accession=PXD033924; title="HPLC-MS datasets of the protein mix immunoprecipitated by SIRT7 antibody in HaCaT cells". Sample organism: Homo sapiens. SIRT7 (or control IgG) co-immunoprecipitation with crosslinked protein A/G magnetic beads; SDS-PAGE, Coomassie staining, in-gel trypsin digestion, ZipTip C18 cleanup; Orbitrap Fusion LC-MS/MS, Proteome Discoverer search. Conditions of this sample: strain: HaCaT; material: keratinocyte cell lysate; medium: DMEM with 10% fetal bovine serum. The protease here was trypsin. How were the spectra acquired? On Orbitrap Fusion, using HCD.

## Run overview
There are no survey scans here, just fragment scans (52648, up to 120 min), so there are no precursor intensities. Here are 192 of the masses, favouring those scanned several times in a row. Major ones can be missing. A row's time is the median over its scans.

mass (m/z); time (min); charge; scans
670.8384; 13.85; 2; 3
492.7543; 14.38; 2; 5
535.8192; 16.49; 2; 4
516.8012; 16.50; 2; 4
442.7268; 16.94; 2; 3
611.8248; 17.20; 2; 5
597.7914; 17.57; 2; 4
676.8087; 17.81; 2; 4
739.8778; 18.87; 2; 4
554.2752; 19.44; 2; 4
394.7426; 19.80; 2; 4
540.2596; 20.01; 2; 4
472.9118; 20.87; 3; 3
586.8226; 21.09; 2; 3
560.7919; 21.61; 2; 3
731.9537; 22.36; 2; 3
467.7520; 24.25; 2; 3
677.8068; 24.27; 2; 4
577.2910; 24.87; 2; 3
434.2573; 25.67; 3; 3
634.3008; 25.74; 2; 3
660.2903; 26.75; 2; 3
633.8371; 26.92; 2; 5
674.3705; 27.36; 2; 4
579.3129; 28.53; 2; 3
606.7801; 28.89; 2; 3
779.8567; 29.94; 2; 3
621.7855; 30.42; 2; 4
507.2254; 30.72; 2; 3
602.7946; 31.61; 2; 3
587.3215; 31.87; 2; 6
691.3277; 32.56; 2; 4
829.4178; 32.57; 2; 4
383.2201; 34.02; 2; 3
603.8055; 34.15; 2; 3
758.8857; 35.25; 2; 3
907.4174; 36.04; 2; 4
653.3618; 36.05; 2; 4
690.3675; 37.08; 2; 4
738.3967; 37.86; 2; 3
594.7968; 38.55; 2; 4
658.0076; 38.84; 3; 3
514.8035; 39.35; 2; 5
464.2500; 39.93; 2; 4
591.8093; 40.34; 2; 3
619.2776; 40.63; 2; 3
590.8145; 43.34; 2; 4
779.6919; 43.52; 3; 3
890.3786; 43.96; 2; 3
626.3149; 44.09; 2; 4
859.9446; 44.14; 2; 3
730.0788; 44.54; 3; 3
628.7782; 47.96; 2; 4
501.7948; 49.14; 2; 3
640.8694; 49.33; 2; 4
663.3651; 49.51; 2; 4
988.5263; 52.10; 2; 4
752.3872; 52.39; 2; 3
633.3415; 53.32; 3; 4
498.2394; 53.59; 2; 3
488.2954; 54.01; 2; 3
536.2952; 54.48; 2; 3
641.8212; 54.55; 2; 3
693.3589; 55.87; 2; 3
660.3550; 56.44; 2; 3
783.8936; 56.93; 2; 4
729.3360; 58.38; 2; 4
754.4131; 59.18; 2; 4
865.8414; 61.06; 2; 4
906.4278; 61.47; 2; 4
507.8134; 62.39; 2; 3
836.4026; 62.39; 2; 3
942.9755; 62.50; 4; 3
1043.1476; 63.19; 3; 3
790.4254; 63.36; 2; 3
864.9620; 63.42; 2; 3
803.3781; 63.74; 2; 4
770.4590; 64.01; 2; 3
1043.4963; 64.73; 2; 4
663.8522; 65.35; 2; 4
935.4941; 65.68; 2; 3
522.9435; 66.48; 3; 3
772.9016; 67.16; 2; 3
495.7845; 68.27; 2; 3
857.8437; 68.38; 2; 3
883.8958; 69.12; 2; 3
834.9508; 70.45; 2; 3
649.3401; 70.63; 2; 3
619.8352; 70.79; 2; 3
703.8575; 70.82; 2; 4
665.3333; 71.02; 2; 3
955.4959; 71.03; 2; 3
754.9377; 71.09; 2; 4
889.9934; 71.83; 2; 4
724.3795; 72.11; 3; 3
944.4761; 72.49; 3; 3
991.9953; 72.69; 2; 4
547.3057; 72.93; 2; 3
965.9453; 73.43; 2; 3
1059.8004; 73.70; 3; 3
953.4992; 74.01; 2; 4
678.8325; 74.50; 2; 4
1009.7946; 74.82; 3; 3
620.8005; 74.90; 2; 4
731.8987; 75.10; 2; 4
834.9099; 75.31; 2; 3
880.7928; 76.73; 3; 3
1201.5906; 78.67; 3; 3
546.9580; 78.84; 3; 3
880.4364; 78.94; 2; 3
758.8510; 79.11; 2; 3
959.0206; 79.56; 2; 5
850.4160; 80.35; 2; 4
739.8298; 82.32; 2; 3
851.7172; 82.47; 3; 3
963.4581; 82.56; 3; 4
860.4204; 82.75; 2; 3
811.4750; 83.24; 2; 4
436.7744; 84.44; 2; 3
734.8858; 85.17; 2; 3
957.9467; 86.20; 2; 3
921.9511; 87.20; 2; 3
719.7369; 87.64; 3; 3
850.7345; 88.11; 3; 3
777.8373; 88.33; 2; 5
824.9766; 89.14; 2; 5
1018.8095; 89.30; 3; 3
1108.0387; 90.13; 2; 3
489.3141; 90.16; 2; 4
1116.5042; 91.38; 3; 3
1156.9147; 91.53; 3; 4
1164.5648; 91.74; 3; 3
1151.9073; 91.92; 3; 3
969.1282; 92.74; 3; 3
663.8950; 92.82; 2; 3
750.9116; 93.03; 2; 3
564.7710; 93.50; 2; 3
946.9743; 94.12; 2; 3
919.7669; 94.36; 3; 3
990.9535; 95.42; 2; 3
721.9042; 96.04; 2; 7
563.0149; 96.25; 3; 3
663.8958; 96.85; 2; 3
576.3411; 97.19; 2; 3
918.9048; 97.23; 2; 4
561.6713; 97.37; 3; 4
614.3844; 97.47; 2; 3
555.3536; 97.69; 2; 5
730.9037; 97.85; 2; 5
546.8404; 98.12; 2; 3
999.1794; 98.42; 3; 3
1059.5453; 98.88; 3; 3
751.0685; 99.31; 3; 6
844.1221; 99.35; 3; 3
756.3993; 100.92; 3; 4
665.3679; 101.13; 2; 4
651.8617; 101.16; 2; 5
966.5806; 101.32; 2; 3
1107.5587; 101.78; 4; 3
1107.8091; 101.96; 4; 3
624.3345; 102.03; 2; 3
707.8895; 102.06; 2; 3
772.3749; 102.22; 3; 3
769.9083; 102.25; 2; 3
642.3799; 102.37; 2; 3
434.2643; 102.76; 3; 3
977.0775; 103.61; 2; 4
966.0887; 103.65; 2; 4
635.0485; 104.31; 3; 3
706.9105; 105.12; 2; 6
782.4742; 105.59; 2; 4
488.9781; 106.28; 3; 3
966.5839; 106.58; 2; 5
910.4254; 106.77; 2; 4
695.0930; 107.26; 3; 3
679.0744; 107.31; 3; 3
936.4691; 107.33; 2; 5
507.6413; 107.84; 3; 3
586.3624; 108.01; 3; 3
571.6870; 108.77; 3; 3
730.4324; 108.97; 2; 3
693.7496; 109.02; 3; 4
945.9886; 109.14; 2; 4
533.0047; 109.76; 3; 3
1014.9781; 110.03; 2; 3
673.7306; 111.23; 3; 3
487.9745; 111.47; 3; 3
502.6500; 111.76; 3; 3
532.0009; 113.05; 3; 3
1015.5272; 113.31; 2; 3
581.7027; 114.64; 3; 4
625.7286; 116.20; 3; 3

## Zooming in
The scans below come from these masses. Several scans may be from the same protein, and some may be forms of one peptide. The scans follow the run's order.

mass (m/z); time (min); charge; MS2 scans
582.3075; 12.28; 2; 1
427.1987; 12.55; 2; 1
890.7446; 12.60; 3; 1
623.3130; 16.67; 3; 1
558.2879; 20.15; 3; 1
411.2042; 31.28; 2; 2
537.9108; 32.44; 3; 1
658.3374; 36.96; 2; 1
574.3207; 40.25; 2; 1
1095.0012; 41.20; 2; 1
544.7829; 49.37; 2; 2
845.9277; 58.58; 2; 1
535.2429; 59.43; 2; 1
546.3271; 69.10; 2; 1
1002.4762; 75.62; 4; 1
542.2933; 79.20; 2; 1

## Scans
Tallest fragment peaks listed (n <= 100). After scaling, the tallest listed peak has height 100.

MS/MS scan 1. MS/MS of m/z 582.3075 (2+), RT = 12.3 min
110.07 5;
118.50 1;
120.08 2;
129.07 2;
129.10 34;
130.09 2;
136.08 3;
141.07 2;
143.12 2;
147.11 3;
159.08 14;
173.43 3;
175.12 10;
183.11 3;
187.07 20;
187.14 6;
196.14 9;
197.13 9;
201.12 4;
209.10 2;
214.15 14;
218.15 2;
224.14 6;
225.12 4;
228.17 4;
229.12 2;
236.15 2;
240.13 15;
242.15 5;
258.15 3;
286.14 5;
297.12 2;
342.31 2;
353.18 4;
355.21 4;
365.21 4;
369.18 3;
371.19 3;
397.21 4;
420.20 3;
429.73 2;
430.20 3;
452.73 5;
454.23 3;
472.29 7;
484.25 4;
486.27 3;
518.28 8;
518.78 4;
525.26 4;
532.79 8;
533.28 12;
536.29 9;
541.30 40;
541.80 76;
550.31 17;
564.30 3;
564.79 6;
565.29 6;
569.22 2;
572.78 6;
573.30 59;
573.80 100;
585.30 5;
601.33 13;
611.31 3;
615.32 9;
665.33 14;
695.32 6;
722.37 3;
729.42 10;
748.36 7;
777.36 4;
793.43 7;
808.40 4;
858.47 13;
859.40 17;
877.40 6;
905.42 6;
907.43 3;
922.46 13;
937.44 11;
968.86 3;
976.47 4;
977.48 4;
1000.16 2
Peptide candidates:
* QLEKETLM[Oxidation]R (99%)
Identified fragments:
- y1, 175.12
- y4, 536.29
- y5, 665.33
- y6, 793.43
- y6^2+, 397.21
- y7, 922.46
- y8^2+, 518.28
- b2, 242.15
- b3, 371.19
- y4-CH4SO, 472.29
- y5-CH4SO, 601.33
- y6-CH4SO, 729.42
- y6-CH4SO^2+, 365.21
- y7-CH4SO, 858.47
- y7-H2O^2+, 452.73
- b2-H2O, 224.14
- b2-NH3, 225.12
- b3-H2O, 353.18
- b5-NH3, 611.31
- a2, 214.15
- parent-CH4SO^2+, 550.31
- parent-H2O^2+, 573.30
- parent-NH3^2+, 573.80

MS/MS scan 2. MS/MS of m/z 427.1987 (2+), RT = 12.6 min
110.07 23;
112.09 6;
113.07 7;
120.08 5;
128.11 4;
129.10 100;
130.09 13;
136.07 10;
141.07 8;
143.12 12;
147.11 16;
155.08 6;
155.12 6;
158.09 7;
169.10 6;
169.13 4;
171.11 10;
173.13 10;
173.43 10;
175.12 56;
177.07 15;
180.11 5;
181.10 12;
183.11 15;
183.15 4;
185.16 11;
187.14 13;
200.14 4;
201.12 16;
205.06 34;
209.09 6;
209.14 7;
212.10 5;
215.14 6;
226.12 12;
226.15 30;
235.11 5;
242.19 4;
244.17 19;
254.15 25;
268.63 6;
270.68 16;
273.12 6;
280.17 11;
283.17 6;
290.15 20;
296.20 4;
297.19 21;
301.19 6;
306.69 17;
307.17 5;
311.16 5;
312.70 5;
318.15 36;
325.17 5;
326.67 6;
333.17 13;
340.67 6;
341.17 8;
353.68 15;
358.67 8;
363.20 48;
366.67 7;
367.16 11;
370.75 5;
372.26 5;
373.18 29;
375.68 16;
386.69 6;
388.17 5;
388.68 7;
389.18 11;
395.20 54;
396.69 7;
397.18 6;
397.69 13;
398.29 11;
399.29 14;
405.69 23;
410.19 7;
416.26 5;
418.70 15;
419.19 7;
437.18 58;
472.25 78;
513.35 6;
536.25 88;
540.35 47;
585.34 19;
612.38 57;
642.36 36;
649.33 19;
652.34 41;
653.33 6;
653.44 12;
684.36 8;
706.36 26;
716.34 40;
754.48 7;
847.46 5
Peptide candidates:
* M[Oxidation]GLVM[Oxidation]DR (99%)
Identified fragments:
- y1, 175.12
- y2, 290.15
- y3, 437.18
- y4, 536.25
- y4^2+, 268.63
- y5, 649.33
- y5^2+, 325.17
- y6, 706.36
- y6^2+, 353.68
- b2, 205.06
- b3, 318.15
- y1-NH3, 158.09
- y2-NH3, 273.12
- y3-CH4SO, 373.18
- y4-CH4SO, 472.25
- y5-CH4SO, 585.34
- y6-CH4SO, 642.36
- b2-CH4SO, 141.07
- b3-CH4SO, 254.15
- a2, 177.07
- parent-CH4SO^2+, 395.20
- immonium R-NH3, 112.09

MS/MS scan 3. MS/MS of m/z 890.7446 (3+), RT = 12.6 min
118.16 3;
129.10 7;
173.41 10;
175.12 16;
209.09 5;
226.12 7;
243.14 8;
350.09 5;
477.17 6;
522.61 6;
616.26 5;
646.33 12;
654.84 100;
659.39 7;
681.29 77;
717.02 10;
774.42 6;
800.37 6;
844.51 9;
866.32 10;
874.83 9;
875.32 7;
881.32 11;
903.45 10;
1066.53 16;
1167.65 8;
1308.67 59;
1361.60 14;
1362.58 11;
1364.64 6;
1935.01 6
Peptide candidates:
* ARSWPASGHVHTQAGQGM[Oxidation]RGYEDR (25%)
Identified fragments:
- y1, 175.12

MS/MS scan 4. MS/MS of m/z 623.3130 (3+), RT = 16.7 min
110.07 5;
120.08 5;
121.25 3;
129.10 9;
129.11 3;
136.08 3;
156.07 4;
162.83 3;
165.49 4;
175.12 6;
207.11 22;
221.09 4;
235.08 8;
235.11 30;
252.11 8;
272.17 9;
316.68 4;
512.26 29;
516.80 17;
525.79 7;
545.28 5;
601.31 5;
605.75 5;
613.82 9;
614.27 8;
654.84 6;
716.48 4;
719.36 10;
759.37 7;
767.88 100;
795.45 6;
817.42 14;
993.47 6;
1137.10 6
Peptide candidates:
* SFVPEEEKHEERVPR (99%)
Identified fragments:
- y1, 175.12
- y2, 272.17
- y8^2+, 525.79
- y10^2+, 654.84
- y11^2+, 719.36
- y12^2+, 767.88
- y12^3+, 512.26
- y13^2+, 817.42
- y13^3+, 545.28
- b2, 235.11
- y12-NH3^2+, 759.37
- a2, 207.11
- immonium H, 110.07
- immonium F, 120.08
- immonium R, 129.11

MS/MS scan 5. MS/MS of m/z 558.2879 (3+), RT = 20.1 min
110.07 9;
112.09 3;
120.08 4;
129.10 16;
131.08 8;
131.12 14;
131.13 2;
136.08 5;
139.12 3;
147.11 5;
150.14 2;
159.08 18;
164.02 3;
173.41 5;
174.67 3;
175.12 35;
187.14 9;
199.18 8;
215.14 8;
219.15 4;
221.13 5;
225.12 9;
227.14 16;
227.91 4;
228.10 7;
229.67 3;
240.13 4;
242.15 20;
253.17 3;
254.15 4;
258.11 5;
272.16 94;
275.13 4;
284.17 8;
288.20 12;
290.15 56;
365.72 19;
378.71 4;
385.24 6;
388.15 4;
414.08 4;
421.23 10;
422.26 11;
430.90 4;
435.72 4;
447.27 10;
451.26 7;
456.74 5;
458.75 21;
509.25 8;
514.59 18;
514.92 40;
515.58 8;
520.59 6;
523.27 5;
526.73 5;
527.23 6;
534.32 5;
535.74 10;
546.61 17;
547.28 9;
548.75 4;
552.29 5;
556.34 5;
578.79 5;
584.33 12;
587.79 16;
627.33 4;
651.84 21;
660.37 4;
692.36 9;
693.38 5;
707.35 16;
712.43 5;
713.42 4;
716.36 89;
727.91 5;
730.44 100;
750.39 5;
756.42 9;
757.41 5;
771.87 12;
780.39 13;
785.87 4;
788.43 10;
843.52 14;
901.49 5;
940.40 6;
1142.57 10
Peptide candidates:
* LQEKEELRELN[Deamidated]DR (90%)
Identified fragments:
- y1, 175.12
- y2, 290.15
- y7^2+, 458.75
- y8^2+, 523.27
- y9^2+, 587.79
- y10^2+, 651.84
- y11^2+, 716.36
- y12^2+, 780.39
- y12^3+, 520.59
- b2, 242.15
- b11^2+, 692.36
- y3-NH3, 388.15
- y11-H2O^2+, 707.35
- y12-NH3^2+, 771.87
- b2-NH3, 225.12
- parent-H2O^3+, 552.29
- immonium R-NH3, 112.09

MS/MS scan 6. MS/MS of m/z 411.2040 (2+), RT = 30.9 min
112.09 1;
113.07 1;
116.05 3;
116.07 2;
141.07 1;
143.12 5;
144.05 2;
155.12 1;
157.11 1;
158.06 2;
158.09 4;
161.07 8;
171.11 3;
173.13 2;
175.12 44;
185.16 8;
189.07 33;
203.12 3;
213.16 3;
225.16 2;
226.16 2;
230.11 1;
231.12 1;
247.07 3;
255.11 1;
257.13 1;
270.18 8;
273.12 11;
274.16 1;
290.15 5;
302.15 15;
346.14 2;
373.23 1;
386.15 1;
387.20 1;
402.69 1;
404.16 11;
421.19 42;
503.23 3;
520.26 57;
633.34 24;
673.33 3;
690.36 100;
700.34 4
Peptide candidates:
* MGLVMDR (99%)
Identified fragments:
- y1, 175.12
- y2, 290.15
- y3, 421.19
- y4, 520.26
- y5, 633.34
- y6, 690.36
- b2, 189.07
- b3, 302.15
- y1-H2O, 157.11
- y1-NH3, 158.09
- y2-NH3, 273.12
- y3-NH3, 404.16
- y4-NH3, 503.23
- y6-NH3, 673.33
- a2, 161.07
- a3, 274.16
- parent-NH3^2+, 402.69
- int GL-CO, 143.12
- int GL, 171.11
- int LV-CO, 185.16
- int VM-CO, 203.12
- int LV, 213.16
- int VM, 231.12
- int MD, 247.07
- int GLV, 270.18
- int VMD, 346.14
- immonium R-NH3, 112.09

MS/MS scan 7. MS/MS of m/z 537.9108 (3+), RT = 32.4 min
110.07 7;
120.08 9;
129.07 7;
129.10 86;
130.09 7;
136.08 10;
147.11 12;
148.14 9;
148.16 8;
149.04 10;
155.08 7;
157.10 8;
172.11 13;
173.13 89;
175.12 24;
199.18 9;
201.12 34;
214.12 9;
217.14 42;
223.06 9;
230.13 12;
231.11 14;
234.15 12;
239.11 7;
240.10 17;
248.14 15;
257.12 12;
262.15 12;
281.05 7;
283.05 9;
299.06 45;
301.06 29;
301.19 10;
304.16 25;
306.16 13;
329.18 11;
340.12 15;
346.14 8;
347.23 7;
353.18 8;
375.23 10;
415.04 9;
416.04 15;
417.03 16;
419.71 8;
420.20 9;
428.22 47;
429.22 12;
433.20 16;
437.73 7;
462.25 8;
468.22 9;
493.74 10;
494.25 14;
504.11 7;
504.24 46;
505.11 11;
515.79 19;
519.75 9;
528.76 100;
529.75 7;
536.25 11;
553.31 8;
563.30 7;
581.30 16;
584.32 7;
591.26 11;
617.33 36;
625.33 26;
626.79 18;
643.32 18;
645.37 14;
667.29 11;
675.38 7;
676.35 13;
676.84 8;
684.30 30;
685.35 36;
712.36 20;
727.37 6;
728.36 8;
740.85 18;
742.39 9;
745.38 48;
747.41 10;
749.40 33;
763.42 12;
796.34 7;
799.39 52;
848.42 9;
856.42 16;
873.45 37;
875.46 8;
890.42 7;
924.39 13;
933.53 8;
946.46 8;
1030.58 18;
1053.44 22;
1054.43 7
Peptide candidates:
* MLDAKEQEMTEMR (90%)
Identified fragments:
- y1, 175.12
- y2, 306.16
- y4, 536.25
- y5, 667.29
- y6, 796.34
- y7, 924.39
- y8, 1053.44
- y9^2+, 591.26
- y10^2+, 626.79
- y11^2+, 684.30
- y12^2+, 740.85
- a2, 217.14
Apparently also in the isolation window: SLQQLAEER, 2+, precursor 537.28. Ions: b2 201.12, y2 304.16, b3 329.18, y3 433.20, y4 504.24, y5 617.33, y6 745.38, y7 873.45

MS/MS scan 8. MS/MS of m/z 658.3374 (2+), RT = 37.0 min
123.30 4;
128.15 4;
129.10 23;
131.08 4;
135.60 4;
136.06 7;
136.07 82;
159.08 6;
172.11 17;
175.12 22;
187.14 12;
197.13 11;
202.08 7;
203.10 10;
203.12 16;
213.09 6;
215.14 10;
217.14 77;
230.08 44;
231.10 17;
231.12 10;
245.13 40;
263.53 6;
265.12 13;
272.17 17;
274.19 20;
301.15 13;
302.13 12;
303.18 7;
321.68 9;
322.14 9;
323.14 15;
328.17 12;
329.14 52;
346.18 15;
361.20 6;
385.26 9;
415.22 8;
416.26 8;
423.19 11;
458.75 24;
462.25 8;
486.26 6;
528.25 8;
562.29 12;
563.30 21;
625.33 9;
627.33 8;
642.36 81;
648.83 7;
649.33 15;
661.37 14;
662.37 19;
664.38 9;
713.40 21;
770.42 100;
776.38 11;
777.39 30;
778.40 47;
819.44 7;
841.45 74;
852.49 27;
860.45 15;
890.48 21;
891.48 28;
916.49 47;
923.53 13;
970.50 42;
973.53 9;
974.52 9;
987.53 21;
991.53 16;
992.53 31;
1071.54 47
Peptide candidates:
* MLTEAGAPELQR (99%)
Identified fragments:
- y1, 175.12
- y2, 303.18
- y3, 416.26
- y5, 642.36
- y6, 713.40
- y7, 770.42
- y8, 841.45
- y9, 970.50
- y10, 1071.54
- b2, 245.13
- b3, 346.18
- y5-NH3, 625.33
- b3-H2O, 328.17
- b5-H2O, 528.25
- a2, 217.14
- parent-H2O^2+, 649.33
- int TEA, 302.13
- int EAGA, 329.14
- int LTEA, 415.22

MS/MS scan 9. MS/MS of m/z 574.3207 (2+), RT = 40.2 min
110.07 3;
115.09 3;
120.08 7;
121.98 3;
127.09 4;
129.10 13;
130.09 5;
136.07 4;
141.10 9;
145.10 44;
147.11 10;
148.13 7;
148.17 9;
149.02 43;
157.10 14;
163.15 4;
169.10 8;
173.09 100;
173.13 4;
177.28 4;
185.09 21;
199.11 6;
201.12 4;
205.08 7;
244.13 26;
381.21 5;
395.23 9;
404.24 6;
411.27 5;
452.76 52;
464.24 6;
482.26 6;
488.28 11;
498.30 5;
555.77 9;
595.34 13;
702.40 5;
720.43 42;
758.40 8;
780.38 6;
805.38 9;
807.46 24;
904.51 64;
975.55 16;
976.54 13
Peptide candidates:
* TAAPSPSLLYK (99%)
Identified fragments:
- y1, 147.11
- y6, 720.43
- y7, 807.46
- y7^2+, 404.24
- y8, 904.51
- y8^2+, 452.76
- y9, 975.55
- y9^2+, 488.28
- b2, 173.09
- b3, 244.13
- y1-H2O, 129.10
- y1-NH3, 130.09
- y7-H2O^2+, 395.23
- a2, 145.10
- int AP-CO, 141.10
- int PS-CO, 157.10
- int AP, 169.10
- int SL-CO, 173.13
- int PS, 185.09
- int SL, 201.12
- int PSPSL, 482.26
- int PSPSLL, 595.34
- immonium Y, 136.07

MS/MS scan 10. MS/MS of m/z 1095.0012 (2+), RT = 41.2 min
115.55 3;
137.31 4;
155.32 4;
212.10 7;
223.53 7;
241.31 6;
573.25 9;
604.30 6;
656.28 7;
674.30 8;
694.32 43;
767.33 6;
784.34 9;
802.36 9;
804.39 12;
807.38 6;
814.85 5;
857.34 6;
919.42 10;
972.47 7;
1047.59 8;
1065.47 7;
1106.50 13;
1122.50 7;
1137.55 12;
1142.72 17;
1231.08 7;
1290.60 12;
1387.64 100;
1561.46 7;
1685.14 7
Peptide candidates:
* VSEEQTQPPSPAGAGMSTAMGR (60%)
Identified fragments:
- y12, 1106.50
- y14, 1290.60
- y15, 1387.64
- y15^2+, 694.32
- b5, 573.25
- b6, 674.30
- b7, 802.36
- b6-H2O, 656.28
- b7-H2O, 784.34

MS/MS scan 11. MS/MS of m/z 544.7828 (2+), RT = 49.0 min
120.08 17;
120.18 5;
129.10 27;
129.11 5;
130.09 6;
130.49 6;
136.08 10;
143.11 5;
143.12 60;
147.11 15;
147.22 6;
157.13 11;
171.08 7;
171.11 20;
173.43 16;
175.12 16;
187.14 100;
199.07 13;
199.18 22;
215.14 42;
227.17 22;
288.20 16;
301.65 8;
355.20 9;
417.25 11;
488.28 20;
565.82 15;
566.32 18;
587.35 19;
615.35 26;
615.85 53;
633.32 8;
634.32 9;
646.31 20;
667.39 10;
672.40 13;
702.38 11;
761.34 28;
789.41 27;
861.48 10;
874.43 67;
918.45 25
Peptide candidates:
* GLESDVAELR (99%)
Identified fragments:
- y1, 175.12
- y2, 288.20
- y3, 417.25
- y4, 488.28
- y5, 587.35
- y6, 702.38
- y7, 789.41
- y8, 918.45
- b2, 171.11
- a2, 143.12

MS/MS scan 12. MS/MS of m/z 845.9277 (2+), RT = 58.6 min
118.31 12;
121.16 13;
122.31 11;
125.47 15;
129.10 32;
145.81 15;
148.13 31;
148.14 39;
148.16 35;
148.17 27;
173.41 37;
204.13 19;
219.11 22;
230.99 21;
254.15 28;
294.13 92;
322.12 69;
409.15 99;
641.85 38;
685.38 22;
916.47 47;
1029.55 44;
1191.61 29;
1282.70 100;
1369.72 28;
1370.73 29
Peptide candidates:
* C[+71.0371]FSPGVIEVQEVQGK (90%)
Identified fragments:
- y2, 204.13
- y8, 916.47
- y9, 1029.55
- y12, 1282.70
- y12^2+, 641.85
- y13, 1369.72
- b2, 322.12
- b3, 409.15
- y1-H2O, 129.10
- a2, 294.13
- int PGV, 254.15
- y13 isotope, 1370.73

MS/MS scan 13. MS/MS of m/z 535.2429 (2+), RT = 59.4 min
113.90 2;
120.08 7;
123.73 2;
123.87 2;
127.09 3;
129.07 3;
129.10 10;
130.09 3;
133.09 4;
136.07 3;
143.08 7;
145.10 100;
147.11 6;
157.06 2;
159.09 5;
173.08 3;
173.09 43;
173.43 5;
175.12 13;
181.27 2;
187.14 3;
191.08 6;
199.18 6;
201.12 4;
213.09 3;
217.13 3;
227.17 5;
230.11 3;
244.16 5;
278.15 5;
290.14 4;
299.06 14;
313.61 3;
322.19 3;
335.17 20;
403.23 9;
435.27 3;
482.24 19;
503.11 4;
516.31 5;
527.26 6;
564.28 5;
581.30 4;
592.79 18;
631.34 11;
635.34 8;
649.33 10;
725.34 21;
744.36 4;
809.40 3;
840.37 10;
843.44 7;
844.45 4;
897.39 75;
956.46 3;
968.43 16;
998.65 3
Peptide candidates:
* TAGDGWFGMK (99%)
Identified fragments:
- y1, 147.11
- y2, 278.15
- y3, 335.17
- y4, 482.24
- y6, 725.34
- y7, 840.37
- y8, 897.39
- y9, 968.43
- b2, 173.09
- b3, 230.11
- y1-H2O, 129.10
- y1-NH3, 130.09
- a2, 145.10
- int AG, 129.07
- immonium F, 120.08
- immonium W, 159.09

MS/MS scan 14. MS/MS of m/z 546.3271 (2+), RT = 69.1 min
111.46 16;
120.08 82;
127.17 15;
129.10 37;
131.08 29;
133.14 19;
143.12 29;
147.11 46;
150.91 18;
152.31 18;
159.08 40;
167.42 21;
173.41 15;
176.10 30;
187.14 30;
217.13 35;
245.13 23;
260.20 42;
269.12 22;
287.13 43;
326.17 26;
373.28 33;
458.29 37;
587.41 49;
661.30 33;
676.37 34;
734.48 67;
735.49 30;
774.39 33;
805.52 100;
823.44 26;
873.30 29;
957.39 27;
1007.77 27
Peptide candidates:
* TGQAFTLLLK (99%)
Identified fragments:
- y1, 147.11
- y2, 260.20
- y3, 373.28
- y5, 587.41
- y6, 734.48
- y7, 805.52
- b2, 159.08
- b3, 287.13
- y1-H2O, 129.10
- y8-H2O^2+, 458.29
- b3-H2O, 269.12
- a2, 131.08
- immonium F, 120.08

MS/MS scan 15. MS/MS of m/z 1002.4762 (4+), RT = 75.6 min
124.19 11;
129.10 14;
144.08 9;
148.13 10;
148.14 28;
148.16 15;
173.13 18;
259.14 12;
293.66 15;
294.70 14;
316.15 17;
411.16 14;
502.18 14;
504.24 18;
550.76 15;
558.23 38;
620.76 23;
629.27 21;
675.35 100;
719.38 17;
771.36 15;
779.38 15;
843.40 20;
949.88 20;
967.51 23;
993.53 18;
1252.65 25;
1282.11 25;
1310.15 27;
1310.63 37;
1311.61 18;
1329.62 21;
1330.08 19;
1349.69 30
Peptide candidates:
* EGSHFPGPFMTSIGPAESHPHTPQMPPSTPSSSFLTTK (60%)
Identified fragments:
- y9, 967.51
- y12, 1252.65
- y13, 1349.69
- y13^2+, 675.35
- y25^2+, 1310.15
- b4, 411.16
- b5, 558.23
- b25^2+, 1329.62
- y1-H2O, 129.10
- b12-H2O^2+, 629.27

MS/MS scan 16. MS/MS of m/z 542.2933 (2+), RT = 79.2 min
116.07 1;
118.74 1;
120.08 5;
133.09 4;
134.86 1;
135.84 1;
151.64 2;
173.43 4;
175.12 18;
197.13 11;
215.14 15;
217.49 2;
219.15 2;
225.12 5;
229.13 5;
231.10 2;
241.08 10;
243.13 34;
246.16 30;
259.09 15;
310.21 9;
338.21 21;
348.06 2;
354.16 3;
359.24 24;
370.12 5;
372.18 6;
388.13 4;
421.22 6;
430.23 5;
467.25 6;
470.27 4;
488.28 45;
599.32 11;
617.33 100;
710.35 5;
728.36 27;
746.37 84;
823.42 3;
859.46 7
Peptide candidates:
* [Gln->pyro-Glu]-QEILSNAGLR (90%)
Identified fragments:
- y1, 175.12
- b2, 241.08
- b3, 354.16
- b4, 467.25

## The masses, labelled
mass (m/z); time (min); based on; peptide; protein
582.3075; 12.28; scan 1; QLEKETLM[Oxidation]R; LMNB2
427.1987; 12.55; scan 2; M[Oxidation]GLVM[Oxidation]DR; HNRNPM
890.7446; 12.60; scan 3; ARSWPASGHVHTQAGQGM[Oxidation]RGYEDR (only a guess); -
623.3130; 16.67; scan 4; SFVPEEEKHEERVPR; PHF14
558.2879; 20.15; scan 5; LQEKEELRELN[Deamidated]DR; LMNB2 (or a close relative)
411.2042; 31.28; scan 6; MGLVMDR; HNRNPM
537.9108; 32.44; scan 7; MLDAKEQEMTEMR; LMNB2
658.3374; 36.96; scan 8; MLTEAGAPELQR; DDX51
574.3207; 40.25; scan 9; TAAPSPSLLYK; DIDO1
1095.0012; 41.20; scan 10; VSEEQTQPPSPAGAGMSTAMGR (uncertain); IFI16, if the peptide is right
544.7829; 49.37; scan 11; GLESDVAELR; LMNB2
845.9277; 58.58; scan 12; C[+71.0371]FSPGVIEVQEVQGK; POLR1C
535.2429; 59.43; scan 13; TAGDGWFGMK; DNTTIP2
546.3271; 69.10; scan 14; TGQAFTLLLK; DDX51
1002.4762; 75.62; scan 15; EGSHFPGPFMTSIGPAESHPHTPQMPPSTPSSSFLTTK (uncertain); IFI16, if the peptide is right
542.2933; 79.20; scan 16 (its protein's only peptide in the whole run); [Gln->pyro-Glu]-QEILSNAGLR; ASMTL (rests on one peptide)

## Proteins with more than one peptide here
- Scans 1, 5, 7 and 11: 4 peptides of Lamin-B2 (LMNB2, Q03252). These scans cover residues 44-56, 172-181, 197-205 and 352-364 of its 620 residues. 1 of the peptides could also come from a close relative.
- Scans 8 and 14: 2 peptides of ATP-dependent RNA helicase DDX51 (DDX51, Q8N8A6). These scans cover residues 602-611 and 620-631 of its 666 residues.